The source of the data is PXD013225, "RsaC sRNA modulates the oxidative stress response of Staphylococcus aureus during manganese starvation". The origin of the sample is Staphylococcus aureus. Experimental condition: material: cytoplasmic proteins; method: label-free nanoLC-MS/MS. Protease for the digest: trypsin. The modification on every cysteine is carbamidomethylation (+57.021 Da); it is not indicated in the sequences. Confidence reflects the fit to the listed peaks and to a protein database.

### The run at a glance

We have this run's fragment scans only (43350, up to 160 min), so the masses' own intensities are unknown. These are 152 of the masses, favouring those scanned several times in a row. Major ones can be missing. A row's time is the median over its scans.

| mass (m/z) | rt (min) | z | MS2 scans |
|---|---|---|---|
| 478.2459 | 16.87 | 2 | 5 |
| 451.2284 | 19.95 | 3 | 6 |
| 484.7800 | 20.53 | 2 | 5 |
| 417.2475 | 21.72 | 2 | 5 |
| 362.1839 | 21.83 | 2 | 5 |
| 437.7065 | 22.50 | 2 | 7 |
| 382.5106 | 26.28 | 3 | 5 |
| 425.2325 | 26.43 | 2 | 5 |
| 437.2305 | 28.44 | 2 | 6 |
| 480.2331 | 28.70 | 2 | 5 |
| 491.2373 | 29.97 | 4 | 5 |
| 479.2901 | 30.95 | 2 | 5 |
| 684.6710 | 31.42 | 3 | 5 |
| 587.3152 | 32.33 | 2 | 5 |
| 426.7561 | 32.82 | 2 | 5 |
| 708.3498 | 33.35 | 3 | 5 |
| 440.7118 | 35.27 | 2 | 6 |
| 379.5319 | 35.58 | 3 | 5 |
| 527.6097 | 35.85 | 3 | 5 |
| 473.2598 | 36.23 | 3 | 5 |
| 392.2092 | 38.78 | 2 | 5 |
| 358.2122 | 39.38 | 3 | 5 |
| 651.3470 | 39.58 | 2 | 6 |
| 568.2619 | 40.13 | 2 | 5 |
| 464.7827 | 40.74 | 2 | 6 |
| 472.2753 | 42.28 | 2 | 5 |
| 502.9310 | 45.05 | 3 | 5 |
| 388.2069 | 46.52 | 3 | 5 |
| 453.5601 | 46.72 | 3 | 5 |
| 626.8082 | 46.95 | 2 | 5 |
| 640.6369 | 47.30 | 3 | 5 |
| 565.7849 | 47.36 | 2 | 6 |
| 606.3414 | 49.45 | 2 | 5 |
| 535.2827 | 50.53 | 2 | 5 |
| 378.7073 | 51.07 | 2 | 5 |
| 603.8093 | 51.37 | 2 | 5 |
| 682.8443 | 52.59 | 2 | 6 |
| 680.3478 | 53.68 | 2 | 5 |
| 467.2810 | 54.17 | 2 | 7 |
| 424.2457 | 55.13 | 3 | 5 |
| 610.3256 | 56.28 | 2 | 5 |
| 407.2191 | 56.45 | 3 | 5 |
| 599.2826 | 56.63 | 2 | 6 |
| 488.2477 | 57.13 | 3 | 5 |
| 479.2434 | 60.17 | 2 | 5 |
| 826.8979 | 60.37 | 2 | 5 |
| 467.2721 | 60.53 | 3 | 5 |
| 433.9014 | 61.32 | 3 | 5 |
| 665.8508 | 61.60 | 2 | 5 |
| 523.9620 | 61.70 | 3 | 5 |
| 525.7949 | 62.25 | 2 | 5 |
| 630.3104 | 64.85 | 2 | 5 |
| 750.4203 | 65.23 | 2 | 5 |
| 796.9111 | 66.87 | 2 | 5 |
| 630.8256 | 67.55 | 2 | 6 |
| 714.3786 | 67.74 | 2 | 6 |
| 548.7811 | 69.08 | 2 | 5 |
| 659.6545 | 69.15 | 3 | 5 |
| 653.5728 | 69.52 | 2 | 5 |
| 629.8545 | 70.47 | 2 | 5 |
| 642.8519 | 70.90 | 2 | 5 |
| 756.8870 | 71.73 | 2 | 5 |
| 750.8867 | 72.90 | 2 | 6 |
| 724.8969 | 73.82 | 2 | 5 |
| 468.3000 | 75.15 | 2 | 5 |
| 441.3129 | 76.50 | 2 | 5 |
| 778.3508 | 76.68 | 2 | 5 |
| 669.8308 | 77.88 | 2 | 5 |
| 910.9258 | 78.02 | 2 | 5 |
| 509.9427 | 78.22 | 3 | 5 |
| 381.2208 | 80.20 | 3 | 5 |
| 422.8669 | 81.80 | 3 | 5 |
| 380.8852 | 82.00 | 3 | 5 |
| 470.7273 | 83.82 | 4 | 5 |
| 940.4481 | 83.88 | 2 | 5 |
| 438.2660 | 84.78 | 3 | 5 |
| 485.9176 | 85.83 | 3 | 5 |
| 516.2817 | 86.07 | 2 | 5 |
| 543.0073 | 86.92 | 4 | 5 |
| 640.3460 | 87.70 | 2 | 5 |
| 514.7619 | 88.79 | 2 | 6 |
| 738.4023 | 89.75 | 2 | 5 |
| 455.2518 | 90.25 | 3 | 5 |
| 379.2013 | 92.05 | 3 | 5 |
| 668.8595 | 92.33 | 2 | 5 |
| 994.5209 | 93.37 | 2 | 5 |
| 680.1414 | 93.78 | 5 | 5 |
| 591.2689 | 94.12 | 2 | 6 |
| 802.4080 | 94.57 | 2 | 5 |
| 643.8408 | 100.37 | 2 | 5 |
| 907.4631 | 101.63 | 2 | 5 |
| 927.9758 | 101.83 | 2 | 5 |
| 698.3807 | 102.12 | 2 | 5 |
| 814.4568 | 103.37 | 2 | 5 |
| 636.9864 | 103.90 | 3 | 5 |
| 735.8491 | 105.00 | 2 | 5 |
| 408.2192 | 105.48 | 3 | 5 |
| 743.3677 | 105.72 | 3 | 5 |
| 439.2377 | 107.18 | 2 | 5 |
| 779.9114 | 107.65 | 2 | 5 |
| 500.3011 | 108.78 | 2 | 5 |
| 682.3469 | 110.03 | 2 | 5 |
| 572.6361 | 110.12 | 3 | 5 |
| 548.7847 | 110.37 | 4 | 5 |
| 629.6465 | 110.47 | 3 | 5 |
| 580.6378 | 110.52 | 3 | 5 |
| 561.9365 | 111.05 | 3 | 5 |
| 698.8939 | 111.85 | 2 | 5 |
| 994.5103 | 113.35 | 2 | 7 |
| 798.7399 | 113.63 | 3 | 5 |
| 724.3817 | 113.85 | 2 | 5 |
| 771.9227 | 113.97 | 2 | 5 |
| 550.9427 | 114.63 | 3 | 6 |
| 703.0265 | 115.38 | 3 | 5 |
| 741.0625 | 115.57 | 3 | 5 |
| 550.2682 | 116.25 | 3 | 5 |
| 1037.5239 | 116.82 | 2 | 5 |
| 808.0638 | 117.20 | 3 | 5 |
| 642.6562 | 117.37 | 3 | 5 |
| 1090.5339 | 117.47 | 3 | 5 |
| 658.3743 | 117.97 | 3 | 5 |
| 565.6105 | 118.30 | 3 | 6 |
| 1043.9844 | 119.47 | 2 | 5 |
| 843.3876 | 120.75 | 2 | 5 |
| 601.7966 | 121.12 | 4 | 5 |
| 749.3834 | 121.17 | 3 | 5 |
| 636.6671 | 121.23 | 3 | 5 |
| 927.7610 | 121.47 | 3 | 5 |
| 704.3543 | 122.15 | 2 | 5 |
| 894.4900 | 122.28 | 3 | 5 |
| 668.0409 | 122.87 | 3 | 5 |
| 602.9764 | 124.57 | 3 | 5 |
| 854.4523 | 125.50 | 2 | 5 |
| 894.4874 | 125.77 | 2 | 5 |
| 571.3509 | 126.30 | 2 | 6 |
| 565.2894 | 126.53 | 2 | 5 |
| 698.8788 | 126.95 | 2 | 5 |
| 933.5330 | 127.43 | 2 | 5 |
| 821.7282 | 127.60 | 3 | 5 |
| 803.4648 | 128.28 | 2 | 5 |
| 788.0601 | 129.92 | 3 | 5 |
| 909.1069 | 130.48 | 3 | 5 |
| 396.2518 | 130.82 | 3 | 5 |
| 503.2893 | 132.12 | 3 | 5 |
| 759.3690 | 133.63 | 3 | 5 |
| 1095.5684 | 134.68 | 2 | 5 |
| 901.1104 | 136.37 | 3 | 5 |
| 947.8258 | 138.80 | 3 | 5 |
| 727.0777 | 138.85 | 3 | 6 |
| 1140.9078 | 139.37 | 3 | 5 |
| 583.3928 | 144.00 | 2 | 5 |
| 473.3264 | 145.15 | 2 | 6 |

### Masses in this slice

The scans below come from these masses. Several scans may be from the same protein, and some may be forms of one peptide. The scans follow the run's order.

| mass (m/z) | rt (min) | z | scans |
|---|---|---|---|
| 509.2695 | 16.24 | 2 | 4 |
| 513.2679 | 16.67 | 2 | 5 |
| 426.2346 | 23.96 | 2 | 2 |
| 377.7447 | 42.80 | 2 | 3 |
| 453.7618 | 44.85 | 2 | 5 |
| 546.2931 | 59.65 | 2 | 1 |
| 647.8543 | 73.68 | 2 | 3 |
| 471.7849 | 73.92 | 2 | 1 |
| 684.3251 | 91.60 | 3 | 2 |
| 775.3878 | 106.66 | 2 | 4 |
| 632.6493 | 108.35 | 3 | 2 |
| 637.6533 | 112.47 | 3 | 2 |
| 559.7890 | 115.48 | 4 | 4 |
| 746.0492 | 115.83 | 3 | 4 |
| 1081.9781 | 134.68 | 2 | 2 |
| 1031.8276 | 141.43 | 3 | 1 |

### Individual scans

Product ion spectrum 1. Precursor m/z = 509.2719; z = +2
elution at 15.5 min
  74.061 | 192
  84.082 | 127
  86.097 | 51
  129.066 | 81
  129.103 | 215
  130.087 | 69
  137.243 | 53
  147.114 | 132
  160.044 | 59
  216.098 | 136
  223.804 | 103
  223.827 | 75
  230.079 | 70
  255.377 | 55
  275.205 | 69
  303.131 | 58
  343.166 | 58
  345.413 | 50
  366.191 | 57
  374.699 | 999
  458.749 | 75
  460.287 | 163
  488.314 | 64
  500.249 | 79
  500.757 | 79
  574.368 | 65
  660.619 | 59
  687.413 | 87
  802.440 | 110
Peak annotations: 147.114 (y1+ +K) | 275.205 (y2+ +K) | 460.287 (y4+ +GQ) | 687.413 (y6+ +NL) | 802.440 (y7+ +D) | 458.749 (y8++ +N) | 216.098 (b2+ +TN) | 129.103 (y1-H2O+) | 130.087 (y1-NH3+) | 74.061 (a1+) | 303.131 (a3+) | 500.757 (precursor-NH3++) | 84.082 (immonium K-NH3) | 86.097 (immonium L/I)
Best hit: TNDNLGQKK
Assignment confidence: very high, 99%

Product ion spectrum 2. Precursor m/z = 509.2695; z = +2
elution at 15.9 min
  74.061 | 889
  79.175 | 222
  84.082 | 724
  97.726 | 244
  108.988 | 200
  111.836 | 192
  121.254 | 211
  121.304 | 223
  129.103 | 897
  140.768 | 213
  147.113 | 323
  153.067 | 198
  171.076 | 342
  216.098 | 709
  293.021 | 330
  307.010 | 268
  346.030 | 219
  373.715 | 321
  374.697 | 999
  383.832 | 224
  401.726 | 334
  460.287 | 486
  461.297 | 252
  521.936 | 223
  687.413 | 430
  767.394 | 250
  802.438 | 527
The same precursor as scan 1 and at about the same time. Shared peaks include that scan's b2+, y1+, y4+, y6+ and y7+.
Peak annotations: 147.113 (y1+ +K) | 460.287 (y4+ +GQK) | 687.413 (y6+ +NL) | 802.438 (y7+ +D) | 401.726 (y7++) | 216.098 (b2+ +TN) | 129.103 (y1-H2O+) | 74.061 (a1+) | 84.082 (immonium K-NH3)
Best hit: TNDNLGQKK
Assignment confidence: very high, 99%

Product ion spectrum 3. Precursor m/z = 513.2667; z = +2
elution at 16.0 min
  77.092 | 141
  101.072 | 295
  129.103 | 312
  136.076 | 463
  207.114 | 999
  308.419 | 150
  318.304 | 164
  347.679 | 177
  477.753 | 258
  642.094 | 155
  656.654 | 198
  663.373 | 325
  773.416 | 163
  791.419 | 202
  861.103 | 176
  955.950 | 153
Peak annotations: 663.373 (y6+) | 791.419 (y7+ +Q) | 477.753 (y8++ +Y) | 129.103 (y1-H2O+) | 773.416 (y7-H2O+) | 207.114 (a2+) | 101.072 (immonium Q) | 136.076 (immonium Y)
Best hit: AYQTEASKK
Assignment confidence: high, 90%

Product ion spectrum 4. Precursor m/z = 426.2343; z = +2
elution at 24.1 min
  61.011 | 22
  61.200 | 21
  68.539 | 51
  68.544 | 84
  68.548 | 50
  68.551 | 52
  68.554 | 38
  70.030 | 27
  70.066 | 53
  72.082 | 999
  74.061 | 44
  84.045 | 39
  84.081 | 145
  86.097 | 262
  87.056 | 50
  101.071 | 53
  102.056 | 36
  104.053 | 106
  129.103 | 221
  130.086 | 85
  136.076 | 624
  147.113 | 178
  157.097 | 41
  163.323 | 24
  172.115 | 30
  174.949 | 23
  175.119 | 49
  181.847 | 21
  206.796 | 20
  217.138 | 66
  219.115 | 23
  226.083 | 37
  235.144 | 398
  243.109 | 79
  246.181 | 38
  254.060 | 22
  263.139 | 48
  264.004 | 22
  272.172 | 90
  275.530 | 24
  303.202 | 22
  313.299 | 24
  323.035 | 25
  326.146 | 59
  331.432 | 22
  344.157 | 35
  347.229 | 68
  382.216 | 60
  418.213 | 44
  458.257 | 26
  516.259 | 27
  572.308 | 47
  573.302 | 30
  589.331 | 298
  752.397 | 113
Peak annotations: 147.113 (y1+ +K) | 246.181 (y2+ +V) | 347.229 (y3+ +T) | 589.331 (y5+ +NQ) | 752.397 (y6+ +Y) | 263.139 (b2+ +VY) | 129.103 (y1-H2O+) | 130.086 (y1-NH3+) | 458.257 (y4-NH3+) | 572.308 (y5-NH3+) | 235.144 (a2+) | 243.109 (internal-NQ) | 326.146 (internal-NQT-H2O) | 344.157 (internal-NQT) | 72.082 (immonium V) | 74.061 (immonium T) | 84.045 (immonium Q-NH3) | 84.081 (immonium K-NH3) | 87.056 (immonium N) | 101.071 (immonium Q) | 136.076 (immonium Y)
Best hit: VYNQTVK
Assignment confidence: very high, 99%

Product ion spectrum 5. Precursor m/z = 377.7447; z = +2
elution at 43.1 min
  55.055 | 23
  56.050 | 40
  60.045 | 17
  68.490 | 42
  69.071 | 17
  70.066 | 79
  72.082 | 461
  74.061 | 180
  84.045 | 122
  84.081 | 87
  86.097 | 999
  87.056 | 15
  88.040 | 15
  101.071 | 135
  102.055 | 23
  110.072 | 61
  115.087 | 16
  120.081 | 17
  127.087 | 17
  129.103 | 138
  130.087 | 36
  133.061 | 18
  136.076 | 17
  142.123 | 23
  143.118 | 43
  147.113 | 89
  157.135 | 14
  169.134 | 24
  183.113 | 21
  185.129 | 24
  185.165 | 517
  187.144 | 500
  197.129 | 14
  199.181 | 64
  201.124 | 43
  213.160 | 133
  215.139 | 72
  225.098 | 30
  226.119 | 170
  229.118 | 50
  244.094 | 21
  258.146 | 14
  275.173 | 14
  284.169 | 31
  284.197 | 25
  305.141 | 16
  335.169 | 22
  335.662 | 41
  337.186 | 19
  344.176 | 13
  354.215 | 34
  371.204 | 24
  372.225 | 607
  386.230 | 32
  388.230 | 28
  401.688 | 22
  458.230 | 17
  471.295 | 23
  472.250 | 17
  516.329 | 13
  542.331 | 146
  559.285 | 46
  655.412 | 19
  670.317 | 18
Peak annotations: 147.113 (y1+ +K) | 275.173 (y2+ +Q) | 372.225 (y3+ +P) | 471.295 (y4+ +V) | 542.331 (y5+ +A) | 655.412 (y6+ +I) | 213.160 (b2+ +VI) | 284.197 (b3+ +A) | 129.103 (y1-H2O+) | 130.087 (y1-NH3+) | 258.146 (y2-NH3+) | 354.215 (y3-H2O+) | 185.165 (a2+) | 157.135 (internal-IA-CO) | 169.134 (internal-VP-CO) | 185.129 (internal-IA) | 197.129 (internal-VP) | 226.119 (internal-PQ) | 70.066 (immonium P) | 72.082 (immonium V) | 84.045 (immonium Q-NH3) | 84.081 (immonium K-NH3) | 86.097 (immonium L/I) | 101.071 (immonium Q)
Best hit: VIAVPQK
Assignment confidence: very high, 99%

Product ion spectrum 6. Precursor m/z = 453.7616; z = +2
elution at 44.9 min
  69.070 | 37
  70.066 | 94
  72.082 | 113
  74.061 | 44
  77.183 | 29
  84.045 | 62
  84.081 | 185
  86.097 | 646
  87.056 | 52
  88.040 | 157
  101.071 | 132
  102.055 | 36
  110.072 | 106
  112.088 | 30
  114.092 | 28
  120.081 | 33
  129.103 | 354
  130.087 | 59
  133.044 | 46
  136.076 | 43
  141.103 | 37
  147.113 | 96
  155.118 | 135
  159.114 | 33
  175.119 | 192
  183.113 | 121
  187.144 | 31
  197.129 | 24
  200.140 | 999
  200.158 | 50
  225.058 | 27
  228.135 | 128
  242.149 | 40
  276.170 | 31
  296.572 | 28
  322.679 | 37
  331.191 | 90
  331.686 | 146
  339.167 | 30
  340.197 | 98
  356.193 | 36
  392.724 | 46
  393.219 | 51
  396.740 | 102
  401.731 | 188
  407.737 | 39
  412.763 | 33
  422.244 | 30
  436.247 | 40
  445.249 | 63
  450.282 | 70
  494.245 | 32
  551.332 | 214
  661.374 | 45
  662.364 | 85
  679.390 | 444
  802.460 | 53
Peak annotations: 175.119 (y1+ +R) | 450.282 (y3+ +FK) | 551.332 (y4+ +T) | 276.170 (y4++) | 679.390 (y5+ +Q) | 340.197 (y5++) | 396.740 (y6++ +I) | 228.135 (b2+ +NI) | 356.193 (b3+ +Q) | 661.374 (y5-H2O+) | 662.364 (y5-NH3+) | 331.191 (y5-H2O++) | 331.686 (y5-NH3++) | 339.167 (b3-NH3+) | 87.056 (a1+) | 200.140 (a2+) | 445.249 (precursor-NH3++) | 242.149 (internal-IQ) | 74.061 (immonium T) | 84.045 (immonium Q-NH3) | 84.081 (immonium K-NH3) | 86.097 (immonium L/I) | 101.071 (immonium Q) | 112.088 (immonium R-NH3) | 120.081 (immonium F)
Best hit: NIQTFKR
Assignment confidence: very high, 98%

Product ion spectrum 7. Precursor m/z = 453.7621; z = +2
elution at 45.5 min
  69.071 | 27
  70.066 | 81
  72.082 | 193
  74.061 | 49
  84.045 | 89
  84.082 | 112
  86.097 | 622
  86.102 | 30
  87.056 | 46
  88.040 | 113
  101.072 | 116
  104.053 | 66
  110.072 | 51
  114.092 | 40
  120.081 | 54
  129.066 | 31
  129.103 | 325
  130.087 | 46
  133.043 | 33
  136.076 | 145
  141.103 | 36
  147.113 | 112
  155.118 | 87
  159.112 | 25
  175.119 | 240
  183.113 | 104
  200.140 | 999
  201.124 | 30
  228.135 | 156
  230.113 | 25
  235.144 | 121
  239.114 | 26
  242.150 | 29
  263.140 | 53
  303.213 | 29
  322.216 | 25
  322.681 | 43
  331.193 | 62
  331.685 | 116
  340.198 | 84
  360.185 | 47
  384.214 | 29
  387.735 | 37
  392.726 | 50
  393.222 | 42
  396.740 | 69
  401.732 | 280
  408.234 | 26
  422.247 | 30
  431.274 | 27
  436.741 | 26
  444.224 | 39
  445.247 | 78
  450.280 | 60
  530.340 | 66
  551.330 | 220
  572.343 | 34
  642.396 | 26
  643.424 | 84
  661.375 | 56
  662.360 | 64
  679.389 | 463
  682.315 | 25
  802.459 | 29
The same precursor as scan 6. The peaks in common include scan 6's b2+, y1+, y3+, y4+, y5+, y5++ and y6++.
Peak annotations: 175.119 (y1+ +R) | 303.213 (y2+ +K) | 450.280 (y3+ +F) | 551.330 (y4+ +T) | 679.389 (y5+ +Q) | 340.198 (y5++) | 396.740 (y6++ +I) | 228.135 (b2+ +NI) | 661.375 (y5-H2O+) | 662.360 (y5-NH3+) | 331.193 (y5-H2O++) | 331.685 (y5-NH3++) | 387.735 (y6-H2O++) | 87.056 (a1+) | 200.140 (a2+) | 445.247 (precursor-NH3++) | 230.113 (internal-QT) | 242.150 (internal-IQ) | 74.061 (immonium T) | 84.045 (immonium Q-NH3) | 84.082 (immonium K-NH3) | 86.097 (immonium L/I) | 101.072 (immonium Q) | 120.081 (immonium F)
Best hit: NIQTFKR
Assignment confidence: very high, 99%

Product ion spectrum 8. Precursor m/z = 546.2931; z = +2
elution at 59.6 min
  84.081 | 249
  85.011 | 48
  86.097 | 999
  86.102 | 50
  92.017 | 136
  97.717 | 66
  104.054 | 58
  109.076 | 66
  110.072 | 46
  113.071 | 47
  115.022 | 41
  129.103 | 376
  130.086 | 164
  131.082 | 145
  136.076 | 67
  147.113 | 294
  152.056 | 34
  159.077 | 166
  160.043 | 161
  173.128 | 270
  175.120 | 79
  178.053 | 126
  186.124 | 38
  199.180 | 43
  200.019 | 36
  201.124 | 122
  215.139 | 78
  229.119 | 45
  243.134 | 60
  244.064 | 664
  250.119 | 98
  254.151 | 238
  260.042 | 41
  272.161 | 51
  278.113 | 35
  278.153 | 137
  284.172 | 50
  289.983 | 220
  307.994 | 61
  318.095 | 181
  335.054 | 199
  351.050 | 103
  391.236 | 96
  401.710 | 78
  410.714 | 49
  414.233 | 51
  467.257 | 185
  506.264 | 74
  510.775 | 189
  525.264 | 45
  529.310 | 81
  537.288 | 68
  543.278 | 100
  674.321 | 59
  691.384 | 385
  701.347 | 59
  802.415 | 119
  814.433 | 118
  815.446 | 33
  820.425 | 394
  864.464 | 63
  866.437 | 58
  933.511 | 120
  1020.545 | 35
Peak annotations: 147.113 (y1+ +K) | 278.153 (y2+ +M) | 391.236 (y3+ +I) | 506.264 (y4+ +D) | 691.384 (y6+ +GK) | 820.425 (y7+ +E) | 410.714 (y7++) | 933.511 (y8+ +I) | 467.257 (y8++) | 1020.545 (y9+ +S) | 510.775 (y9++) | 159.077 (b2+ +AS) | 272.161 (b3+ +I) | 701.347 (b7+) | 814.433 (b8+ +I) | 129.103 (y1-H2O+) | 130.086 (y1-NH3+) | 802.415 (y7-H2O+) | 401.710 (y7-H2O++) | 254.151 (b3-H2O+) | 131.082 (a2+) | 537.288 (precursor-H2O++) | 173.128 (internal-SI-CO) | 186.124 (internal-GK) | 201.124 (internal-SI) | 215.139 (internal-IE-CO) | 229.119 (internal-DI) | 243.134 (internal-IE) | 414.233 (internal-GKDI) | 84.081 (immonium K-NH3) | 86.097 (immonium L/I) | 104.054 (immonium M)
Best hit: ASIEGKDIMK
Assignment confidence: very high, 99%

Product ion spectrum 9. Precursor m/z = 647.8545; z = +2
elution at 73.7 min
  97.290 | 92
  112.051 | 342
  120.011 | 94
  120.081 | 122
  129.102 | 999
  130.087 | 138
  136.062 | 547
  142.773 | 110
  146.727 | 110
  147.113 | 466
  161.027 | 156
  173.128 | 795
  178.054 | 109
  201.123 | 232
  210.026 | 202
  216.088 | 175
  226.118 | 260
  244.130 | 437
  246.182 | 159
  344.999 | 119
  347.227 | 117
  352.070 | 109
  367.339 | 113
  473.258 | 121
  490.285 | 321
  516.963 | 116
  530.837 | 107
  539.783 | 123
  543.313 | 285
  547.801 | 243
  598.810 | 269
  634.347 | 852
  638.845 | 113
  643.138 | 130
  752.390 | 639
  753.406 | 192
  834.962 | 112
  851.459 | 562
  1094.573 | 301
Against scan 4, the neutral mass is about 443.24 Da heavier. Shared peaks include that scan's y1+, y2+, y3+ and y6+.
Peak annotations: 147.113 (y1+ +K) | 246.182 (y2+ +V) | 347.227 (y3+ +T) | 752.390 (y6+ +YNQ) | 851.459 (y7+ +V) | 490.285 (y8++ +K) | 1094.573 (y9+ +D) | 547.801 (y9++) | 201.123 (b2+ +SL) | 543.313 (b5+ +DKV) | 129.102 (y1-H2O+) | 130.087 (y1-NH3+) | 173.128 (a2+) | 638.845 (precursor-H2O++) | 244.130 (internal-DK)
Best hit: SLDKVYNQTVK
Assignment confidence: very high, 99%

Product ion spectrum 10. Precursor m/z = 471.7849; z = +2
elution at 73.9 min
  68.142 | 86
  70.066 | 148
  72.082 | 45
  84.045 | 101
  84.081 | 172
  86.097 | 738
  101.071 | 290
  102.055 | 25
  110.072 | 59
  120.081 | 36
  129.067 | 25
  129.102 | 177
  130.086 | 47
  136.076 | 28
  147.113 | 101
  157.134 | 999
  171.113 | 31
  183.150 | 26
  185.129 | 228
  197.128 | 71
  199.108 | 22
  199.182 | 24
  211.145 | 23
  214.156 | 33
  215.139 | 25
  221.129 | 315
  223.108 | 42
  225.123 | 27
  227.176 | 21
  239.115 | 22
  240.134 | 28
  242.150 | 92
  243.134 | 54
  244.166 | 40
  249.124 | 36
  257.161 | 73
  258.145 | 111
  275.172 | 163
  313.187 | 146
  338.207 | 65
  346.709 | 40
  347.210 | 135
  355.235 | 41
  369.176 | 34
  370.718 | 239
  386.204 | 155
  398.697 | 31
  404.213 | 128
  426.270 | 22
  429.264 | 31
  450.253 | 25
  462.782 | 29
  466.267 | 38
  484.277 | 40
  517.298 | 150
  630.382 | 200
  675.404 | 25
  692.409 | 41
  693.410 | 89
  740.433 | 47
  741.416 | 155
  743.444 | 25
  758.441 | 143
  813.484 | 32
Peak annotations: 147.113 (y1+ +K) | 275.172 (y2+ +Q) | 404.213 (y3+ +E) | 517.298 (y4+ +L) | 630.382 (y5+ +L) | 758.441 (y6+ +Q) | 185.129 (b2+ +AI) | 313.187 (b3+ +Q) | 426.270 (b4+ +L) | 129.102 (y1-H2O+) | 130.086 (y1-NH3+) | 257.161 (y2-H2O+) | 258.145 (y2-NH3+) | 386.204 (y3-H2O+) | 740.433 (y6-H2O+) | 741.416 (y6-NH3+) | 370.718 (y6-H2O++) | 157.134 (a2+) | 462.782 (precursor-H2O++) | 199.182 (internal-LL-CO) | 214.156 (internal-IQ-CO) | 215.139 (internal-LE-CO) | 225.123 (internal-LE-H2O) | 227.176 (internal-LL) | 242.150 (internal-IQ) | 243.134 (internal-LE) | 355.235 (internal-IQL) | 484.277 (internal-QLLE) | 84.045 (immonium E-H2O) | 84.081 (immonium K-NH3) | 86.097 (immonium L/I) | 101.071 (immonium Q) | 102.055 (immonium E)
Best hit: AIQLLEQK
Assignment confidence: very high, 99%

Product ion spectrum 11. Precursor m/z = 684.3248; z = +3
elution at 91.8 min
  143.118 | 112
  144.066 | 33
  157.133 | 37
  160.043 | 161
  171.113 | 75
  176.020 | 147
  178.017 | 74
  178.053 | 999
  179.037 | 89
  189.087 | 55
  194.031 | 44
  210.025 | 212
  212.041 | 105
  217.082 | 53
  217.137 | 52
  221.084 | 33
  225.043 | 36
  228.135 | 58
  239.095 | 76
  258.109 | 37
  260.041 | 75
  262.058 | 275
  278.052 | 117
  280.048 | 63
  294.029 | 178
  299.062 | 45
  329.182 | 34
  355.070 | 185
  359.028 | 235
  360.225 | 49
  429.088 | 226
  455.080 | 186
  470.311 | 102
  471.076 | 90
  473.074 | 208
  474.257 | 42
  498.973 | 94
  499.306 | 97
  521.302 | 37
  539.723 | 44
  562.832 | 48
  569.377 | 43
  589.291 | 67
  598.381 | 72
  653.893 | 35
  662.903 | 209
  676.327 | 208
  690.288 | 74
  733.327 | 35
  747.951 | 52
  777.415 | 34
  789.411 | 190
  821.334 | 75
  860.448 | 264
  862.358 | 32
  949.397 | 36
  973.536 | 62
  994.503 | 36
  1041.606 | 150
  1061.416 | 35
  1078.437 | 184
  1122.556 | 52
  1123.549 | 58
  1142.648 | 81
Peak annotations: 360.225 (y3+ +NVK) | 589.291 (y5+ +ND) | 676.327 (y6+ +S) | 789.411 (y7+ +L) | 860.448 (y8+ +A) | 973.536 (y9+ +I) | 217.082 (b2+ +DT) | 690.288 (b6+) | 821.334 (b7+ +M) | 949.397 (b8+ +Q) | 1078.437 (b9+ +E) | 539.723 (b9++) | 1061.416 (b9-NH3+) | 189.087 (a2+)
Best hit: DTSKEEMQEIALSNDNVK
Assignment confidence: very high, 99%

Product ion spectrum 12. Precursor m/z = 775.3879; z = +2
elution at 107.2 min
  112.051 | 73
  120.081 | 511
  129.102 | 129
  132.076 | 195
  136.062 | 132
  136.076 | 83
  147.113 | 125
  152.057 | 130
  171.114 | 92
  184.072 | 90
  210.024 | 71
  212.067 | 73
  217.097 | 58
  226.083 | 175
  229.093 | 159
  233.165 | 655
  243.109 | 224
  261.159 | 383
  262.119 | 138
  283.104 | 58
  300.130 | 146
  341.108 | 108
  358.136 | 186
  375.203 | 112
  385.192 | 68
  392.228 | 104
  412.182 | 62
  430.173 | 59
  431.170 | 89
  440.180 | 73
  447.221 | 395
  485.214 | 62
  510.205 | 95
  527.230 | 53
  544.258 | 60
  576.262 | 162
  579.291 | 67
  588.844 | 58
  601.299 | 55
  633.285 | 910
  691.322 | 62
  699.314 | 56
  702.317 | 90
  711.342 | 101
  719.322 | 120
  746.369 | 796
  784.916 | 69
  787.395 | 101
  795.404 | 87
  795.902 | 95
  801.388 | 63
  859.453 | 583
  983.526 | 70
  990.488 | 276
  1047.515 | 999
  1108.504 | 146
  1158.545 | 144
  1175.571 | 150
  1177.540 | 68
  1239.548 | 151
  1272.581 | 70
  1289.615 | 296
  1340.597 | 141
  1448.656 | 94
Peak annotations: 147.113 (y1+ +K) | 447.221 (y4+ +GNE) | 576.262 (y5+ +E) | 633.285 (y6+ +G) | 746.369 (y7+ +L) | 859.453 (y8+ +I) | 990.488 (y9+ +M) | 1047.515 (y10+ +G) | 1175.571 (y11+ +Q) | 1289.615 (y12+ +N) | 261.159 (b2+ +LF) | 375.203 (b3+ +N) | 691.322 (b6+ +QGM) | 129.102 (y1-H2O+) | 1158.545 (y11-NH3+) | 579.291 (y11-H2O++) | 1272.581 (y12-NH3+) | 233.165 (a2+) | 171.114 (internal-LG) | 243.109 (internal-NQ) | 262.119 (internal-FN) | 300.130 (internal-NQG) | 358.136 (internal-GEGN) | 431.170 (internal-NQGM) | 120.081 (immonium F)
Best hit: LFNQGMILGEGNEK
Assignment confidence: very high, 99%

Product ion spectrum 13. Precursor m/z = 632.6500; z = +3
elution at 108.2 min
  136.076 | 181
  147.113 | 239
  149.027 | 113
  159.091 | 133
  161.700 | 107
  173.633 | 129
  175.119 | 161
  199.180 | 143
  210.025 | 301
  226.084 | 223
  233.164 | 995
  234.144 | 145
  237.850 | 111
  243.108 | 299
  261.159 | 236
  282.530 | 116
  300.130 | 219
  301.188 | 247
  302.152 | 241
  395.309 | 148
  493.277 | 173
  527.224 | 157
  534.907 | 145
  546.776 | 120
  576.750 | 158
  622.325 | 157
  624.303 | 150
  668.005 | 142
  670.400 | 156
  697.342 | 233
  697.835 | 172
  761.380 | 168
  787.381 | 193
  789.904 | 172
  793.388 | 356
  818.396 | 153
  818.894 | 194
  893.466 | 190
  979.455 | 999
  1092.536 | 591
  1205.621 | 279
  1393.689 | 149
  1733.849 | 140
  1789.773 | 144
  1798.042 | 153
Relative to scan 12, the neutral mass is about 346.17 Da heavier. Recurring here: that scan's b2+ and y1+. Shifted by that mass: scan 12's y4+ to 793.388 (y7+ here), y6+ to 979.455 (y9+ here), y7+ to 1092.536 (y10+ here), y8+ to 1205.621 (y11+ here), y10+ to 1393.689 (y13+ here).
Peak annotations: 147.113 (y1+ +K) | 234.144 (y2+ +S) | 493.277 (y4+ +KM) | 622.325 (y5+ +E) | 793.388 (y7+ +GN) | 979.455 (y9+ +GE) | 1092.536 (y10+ +L) | 546.776 (y10++) | 1205.621 (y11+ +I) | 1393.689 (y13+ +GM) | 697.342 (y13++) | 761.380 (y14++ +Q) | 818.396 (y15++ +N) | 261.159 (b2+ +LF) | 787.381 (b7-NH3+) | 233.164 (a2+) | 243.108 (internal-NQ) | 300.130 (internal-NQG) | 302.152 (internal-GMI) | 818.894 (y15++ 13C)
Best hit: LFNQGMILGEGNEKMSK
Assignment confidence: very high, 99%

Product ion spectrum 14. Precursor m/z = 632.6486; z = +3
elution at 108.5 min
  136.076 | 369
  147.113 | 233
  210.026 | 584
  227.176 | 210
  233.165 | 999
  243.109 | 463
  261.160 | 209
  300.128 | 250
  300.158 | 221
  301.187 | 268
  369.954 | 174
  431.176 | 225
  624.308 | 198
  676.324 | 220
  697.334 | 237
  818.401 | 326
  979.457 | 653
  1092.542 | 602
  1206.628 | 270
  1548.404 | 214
The same precursor as scan 13 and at about the same time. Shared peaks include that scan's b2+, y1+, y9+, y10+, y13++ and y15++.
Peak annotations: 147.113 (y1+ +K) | 979.457 (y9+) | 1092.542 (y10+ +L) | 697.334 (y13++ +GMI) | 818.401 (y15++ +NQ) | 261.160 (b2+ +LF) | 233.165 (a2+) | 227.176 (internal-IL) | 243.109 (internal-NQ) | 300.158 (internal-LGE) | 431.176 (internal-NQGM)
Best hit: LFNQGMILGEGNEKMSK
Assignment confidence: high, 90%

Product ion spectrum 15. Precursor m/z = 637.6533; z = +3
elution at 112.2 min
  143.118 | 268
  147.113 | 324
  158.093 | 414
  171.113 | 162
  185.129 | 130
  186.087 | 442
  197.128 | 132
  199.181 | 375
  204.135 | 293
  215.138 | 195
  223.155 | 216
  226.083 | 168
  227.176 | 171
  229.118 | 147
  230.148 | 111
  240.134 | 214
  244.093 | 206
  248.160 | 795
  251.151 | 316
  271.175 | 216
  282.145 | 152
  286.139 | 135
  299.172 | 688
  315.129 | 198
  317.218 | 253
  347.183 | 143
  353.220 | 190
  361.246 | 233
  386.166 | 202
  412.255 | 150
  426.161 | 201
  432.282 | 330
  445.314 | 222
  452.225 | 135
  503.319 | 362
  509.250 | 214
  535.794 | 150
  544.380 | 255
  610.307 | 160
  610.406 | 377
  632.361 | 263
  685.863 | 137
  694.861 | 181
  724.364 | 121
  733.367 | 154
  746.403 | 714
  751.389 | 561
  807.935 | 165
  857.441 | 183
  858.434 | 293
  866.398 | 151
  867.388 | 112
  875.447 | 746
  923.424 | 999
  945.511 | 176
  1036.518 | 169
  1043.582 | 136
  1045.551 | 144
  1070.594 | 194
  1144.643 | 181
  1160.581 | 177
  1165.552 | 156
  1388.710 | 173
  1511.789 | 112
Peak annotations: 147.113 (y1+ +K) | 248.160 (y2+ +T) | 361.246 (y3+ +I) | 432.282 (y4+ +A) | 503.319 (y5+ +A) | 632.361 (y6+ +E) | 746.403 (y7+ +N) | 875.447 (y8+ +E) | 1045.551 (y10+ +GL) | 1160.581 (y11+ +D) | 251.151 (b2+ +HI) | 452.225 (b4+ +NS) | 509.250 (b5+ +G) | 866.398 (b8+ +ELD) | 923.424 (b9+ +G) | 1165.552 (b11+ +LE) | 230.148 (y2-H2O+) | 857.441 (y8-H2O+) | 347.183 (b3-H2O+) | 733.367 (b7-H2O+) | 223.155 (a2+) | 143.118 (internal-GL-CO) | 171.113 (internal-GL) | 185.129 (internal-AI) | 197.128 (internal-IT-H2O) | 215.138 (internal-IT) | 226.083 (internal-EN-H2O) | 229.118 (internal-LD) | 244.093 (internal-EN) | 286.139 (internal-LDG) | 315.129 (internal-NEA) | 386.166 (internal-NEAA)
Best hit: HINSGELDGLENEAAITK
Assignment confidence: very high, 99%
Another precursor seems to contribute: NALIIEDTGDNNVVKIGK, charge 3, m/z 638.35; its peaks: 186.087 (b2+) | 204.135 (y2+) | 299.172 (b3+) | 317.218 (y3+) | 412.255 (b4+) | 445.314 (y4+) | 544.380 (y5+) | 1043.582 (y10+) | 1388.710 (y13+)

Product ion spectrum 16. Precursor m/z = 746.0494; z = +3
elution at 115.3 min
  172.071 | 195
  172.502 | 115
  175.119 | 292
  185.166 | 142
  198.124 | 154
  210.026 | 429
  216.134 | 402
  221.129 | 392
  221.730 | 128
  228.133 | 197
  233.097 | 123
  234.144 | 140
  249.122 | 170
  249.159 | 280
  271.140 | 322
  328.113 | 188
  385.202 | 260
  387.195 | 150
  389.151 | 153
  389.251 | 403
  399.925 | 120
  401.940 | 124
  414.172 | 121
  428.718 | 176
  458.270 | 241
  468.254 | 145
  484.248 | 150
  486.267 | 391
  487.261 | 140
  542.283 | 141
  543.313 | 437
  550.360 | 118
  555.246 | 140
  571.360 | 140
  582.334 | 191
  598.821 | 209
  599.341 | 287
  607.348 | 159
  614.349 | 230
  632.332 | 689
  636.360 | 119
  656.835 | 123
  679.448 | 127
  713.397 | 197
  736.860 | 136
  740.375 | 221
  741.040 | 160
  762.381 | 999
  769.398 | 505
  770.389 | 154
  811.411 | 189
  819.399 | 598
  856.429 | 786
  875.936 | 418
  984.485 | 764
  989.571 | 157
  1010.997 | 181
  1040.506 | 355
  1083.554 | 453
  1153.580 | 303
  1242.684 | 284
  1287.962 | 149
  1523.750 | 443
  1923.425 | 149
Peak annotations: 175.119 (y1+ +R) | 389.251 (y3+ +TL) | 632.332 (y6+ +GAD) | 769.398 (y7+ +H) | 385.202 (y7++) | 856.429 (y8+ +S) | 428.718 (y8++) | 984.485 (y9+ +Q) | 1083.554 (y10+ +V) | 542.283 (y10++) | 598.821 (y11++ +I) | 1523.750 (y14+ +PDD) | 762.381 (y14++) | 819.399 (y15++ +N) | 875.936 (y16++ +I) | 1010.997 (y19++ +GNV) | 216.134 (b2+ +SK) | 387.195 (b4+ +GN) | 486.267 (b5+ +V) | 713.397 (b7+ +IN) | 1040.506 (b10+ +PDD) | 1153.580 (b11+ +I) | 198.124 (b2-H2O+) | 468.254 (b5-H2O+) | 582.334 (b6-NH3+) | 458.270 (a5+) | 740.375 (precursor-NH3+++) | 172.071 (internal-GN) | 228.133 (internal-IN) | 271.140 (internal-GNV) | 328.113 (internal-PDD)
Best hit: SKGNVINPDDIVQSHGADTLR
Assignment confidence: very high, 99%

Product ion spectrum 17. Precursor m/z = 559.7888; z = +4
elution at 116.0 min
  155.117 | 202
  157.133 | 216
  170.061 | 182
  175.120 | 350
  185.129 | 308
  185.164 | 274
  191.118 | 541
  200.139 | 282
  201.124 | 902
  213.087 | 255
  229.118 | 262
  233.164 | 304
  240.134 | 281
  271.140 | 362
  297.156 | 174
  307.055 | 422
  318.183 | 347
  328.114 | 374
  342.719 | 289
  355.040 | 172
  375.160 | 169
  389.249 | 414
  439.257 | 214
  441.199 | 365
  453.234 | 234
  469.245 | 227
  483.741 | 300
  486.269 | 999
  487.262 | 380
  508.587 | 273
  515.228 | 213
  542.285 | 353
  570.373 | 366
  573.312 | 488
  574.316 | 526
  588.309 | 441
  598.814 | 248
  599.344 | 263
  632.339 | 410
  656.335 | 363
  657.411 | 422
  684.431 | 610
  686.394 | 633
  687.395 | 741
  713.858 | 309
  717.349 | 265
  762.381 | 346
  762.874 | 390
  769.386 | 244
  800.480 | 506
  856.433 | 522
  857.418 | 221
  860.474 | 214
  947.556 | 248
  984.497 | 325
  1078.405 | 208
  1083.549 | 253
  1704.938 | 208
Same neutral mass as scan 16, at another charge. The peaks in common include that scan's y6+, y7+, y8+, y9+, y10+, y10++, y11++ and y14++.
Peak annotations: 175.120 (y1+ +R) | 389.249 (y3+ +TL) | 632.339 (y6+ +GAD) | 769.386 (y7+ +H) | 856.433 (y8+ +S) | 984.497 (y9+ +Q) | 1083.549 (y10+ +V) | 542.285 (y10++) | 598.814 (y11++ +I) | 656.335 (y12++ +D) | 713.858 (y13++ +D) | 762.381 (y14++ +P) | 508.587 (y14+++) | 486.269 (b5+) | 599.344 (b6+ +I) | 483.741 (y9-H2O++) | 469.245 (b5-NH3+) | 271.140 (internal-GNV) | 328.114 (internal-PDD) | 441.199 (internal-PDDI)
Best hit: SKGNVINPDDIVQSHGADTLR
Assignment confidence: very high, 99%

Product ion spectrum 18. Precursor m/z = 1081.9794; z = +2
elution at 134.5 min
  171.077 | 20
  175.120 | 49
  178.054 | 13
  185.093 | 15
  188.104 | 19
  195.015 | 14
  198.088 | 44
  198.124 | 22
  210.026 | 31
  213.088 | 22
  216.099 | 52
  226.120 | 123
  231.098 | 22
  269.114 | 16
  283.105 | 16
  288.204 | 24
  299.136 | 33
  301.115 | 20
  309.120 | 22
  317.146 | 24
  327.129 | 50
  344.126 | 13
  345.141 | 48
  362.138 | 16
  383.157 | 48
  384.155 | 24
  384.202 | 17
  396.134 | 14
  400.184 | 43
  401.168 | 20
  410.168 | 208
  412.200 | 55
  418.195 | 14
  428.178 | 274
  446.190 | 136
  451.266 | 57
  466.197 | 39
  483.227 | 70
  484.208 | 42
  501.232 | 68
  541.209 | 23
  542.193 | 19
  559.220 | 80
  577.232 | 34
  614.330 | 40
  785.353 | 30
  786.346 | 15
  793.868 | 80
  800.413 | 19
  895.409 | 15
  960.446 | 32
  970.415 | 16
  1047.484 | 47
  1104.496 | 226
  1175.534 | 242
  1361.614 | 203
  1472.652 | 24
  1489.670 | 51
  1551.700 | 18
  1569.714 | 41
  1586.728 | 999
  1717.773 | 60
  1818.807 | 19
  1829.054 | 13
Peak annotations: 175.120 (y1+ +R) | 288.204 (y2+ +L) | 451.266 (y3+ +Y) | 614.330 (y4+ +Y) | 800.413 (y5+ +W) | 960.446 (y6+ +C) | 1047.484 (y7+ +S) | 1104.496 (y8+ +G) | 1175.534 (y9+ +A) | 1361.614 (y10+ +W) | 1489.670 (y11+ +Q) | 1586.728 (y12+ +P) | 793.868 (y12++) | 1717.773 (y13+ +M) | 1818.807 (y14+ +T) | 231.098 (b2+ +ET) | 345.141 (b3+ +N) | 446.190 (b4+ +T) | 577.232 (b5+ +M) | 1472.652 (y11-NH3+) | 1569.714 (y12-NH3+) | 785.353 (y12-NH3++) | 213.088 (b2-H2O+) | 327.129 (b3-H2O+) | 428.178 (b4-H2O+) | 559.220 (b5-H2O+) | 970.415 (b8-H2O+) | 317.146 (a3+) | 418.195 (a4+) | 188.104 (internal-TN-CO) | 198.088 (internal-TN-H2O) | 198.124 (internal-PQ-CO) | 216.099 (internal-TN) | 226.120 (internal-PQ) | 412.200 (internal-PQW)
Best hit: ETNTMPQWAGSCWYYLR
Assignment confidence: very high, 99%

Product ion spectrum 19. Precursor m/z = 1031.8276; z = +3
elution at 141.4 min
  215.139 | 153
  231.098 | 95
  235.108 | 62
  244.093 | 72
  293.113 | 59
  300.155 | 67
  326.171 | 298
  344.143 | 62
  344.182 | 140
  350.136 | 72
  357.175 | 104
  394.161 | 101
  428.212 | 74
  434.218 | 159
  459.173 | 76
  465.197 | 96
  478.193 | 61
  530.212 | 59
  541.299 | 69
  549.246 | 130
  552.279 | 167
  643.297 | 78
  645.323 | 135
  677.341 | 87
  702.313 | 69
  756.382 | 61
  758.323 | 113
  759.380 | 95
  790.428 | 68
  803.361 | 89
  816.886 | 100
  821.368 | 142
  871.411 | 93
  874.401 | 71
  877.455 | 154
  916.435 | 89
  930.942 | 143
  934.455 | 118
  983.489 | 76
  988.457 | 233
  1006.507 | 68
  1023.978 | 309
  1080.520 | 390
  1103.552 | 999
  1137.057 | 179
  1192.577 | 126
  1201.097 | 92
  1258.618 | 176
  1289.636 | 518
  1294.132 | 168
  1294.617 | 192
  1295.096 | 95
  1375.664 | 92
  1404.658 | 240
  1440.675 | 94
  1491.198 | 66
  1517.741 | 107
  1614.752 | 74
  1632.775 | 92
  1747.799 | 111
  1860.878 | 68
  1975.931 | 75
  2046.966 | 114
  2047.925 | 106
Peak annotations: 434.218 (y3+ +MQR) | 549.246 (y4+ +D) | 677.341 (y5+ +K) | 790.428 (y6+ +L) | 877.455 (y7+ +S) | 1006.507 (y8+ +E) | 1103.552 (y9+ +P) | 552.279 (y9++) | 1289.636 (y10+ +W) | 645.323 (y10++) | 1404.658 (y11+ +D) | 1517.741 (y12+ +L) | 759.380 (y12++) | 1632.775 (y13+ +D) | 816.886 (y13++) | 1747.799 (y14+ +D) | 874.401 (y14++) | 1860.878 (y15+ +L) | 930.942 (y15++) | 1975.931 (y16+ +D) | 988.457 (y16++) | 2046.966 (y17+ +A) | 1023.978 (y17++) | 1080.520 (y18++ +L) | 1137.057 (y19++ +L) | 1201.097 (y20++ +Q) | 1258.618 (y21++ +D) | 1294.132 (y22++ +A) | 1375.664 (y23++ +Y) | 215.139 (b2+ +IT) | 344.182 (b3+ +E) | 821.368 (b7+) | 934.455 (b8+ +L) | 1614.752 (y13-H2O+) | 1192.577 (y20-NH3++) | 326.171 (b3-H2O+) | 803.361 (b7-H2O+) | 916.435 (b8-H2O+) | 231.098 (internal-TE) | 235.108 (internal-YA) | 244.093 (internal-DQ) | 293.113 (internal-EY) | 300.155 (internal-LAD) | 344.143 (internal-DLD) | 350.136 (internal-YAD) | 357.175 (internal-DQL) | 394.161 (internal-TEY) | 428.212 (internal-ADQL) | 459.173 (internal-DLDD) | 465.197 (internal-TEYA) | 478.193 (internal-YADQ)
Best hit: ITEYADQLLADLDDLDWPESLKDMQR
Assignment confidence: very high, 99%

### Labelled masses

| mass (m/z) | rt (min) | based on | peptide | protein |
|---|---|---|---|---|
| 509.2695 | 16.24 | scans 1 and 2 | TNDNLGQKK | leuS |
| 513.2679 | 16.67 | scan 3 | AYQTEASKK | leuS |
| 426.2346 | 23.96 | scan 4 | VYNQTVK | leuS |
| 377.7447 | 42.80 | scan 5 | VIAVPQK | leuS |
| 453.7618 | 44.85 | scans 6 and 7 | NIQTFKR | leuS |
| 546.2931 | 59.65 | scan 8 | ASIEGKDIMK | leuS |
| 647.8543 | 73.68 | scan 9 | SLDKVYNQTVK | leuS |
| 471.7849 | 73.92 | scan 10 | AIQLLEQK | leuS |
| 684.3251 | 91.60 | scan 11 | DTSKEEMQEIALSNDNVK | leuS |
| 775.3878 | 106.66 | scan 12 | LFNQGMILGEGNEK | leuS |
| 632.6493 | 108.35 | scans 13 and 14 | LFNQGMILGEGNEKMSK | leuS |
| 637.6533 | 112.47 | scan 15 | HINSGELDGLENEAAITK | leuS |
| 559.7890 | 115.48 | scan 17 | SKGNVINPDDIVQSHGADTLR | leuS |
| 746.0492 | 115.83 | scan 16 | SKGNVINPDDIVQSHGADTLR | leuS |
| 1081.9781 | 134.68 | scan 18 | ETNTMPQWAGSCWYYLR | leuS |
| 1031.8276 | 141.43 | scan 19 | ITEYADQLLADLDDLDWPESLKDMQR | leuS |

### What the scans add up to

- Scans 1, 2, 3, 4, 5, 6, 7, 8, 9, 10, 11, 12, 13, 14, 15, 16, 17, 18 and 19: 15 peptides of Leucine--tRNA ligase (leuS, P67512). These scans cover residues 24-32, 103-109, 194-219, 280-288, 376-401, 486-502, 563-600, 652-662 and 763-797 of its 804 residues.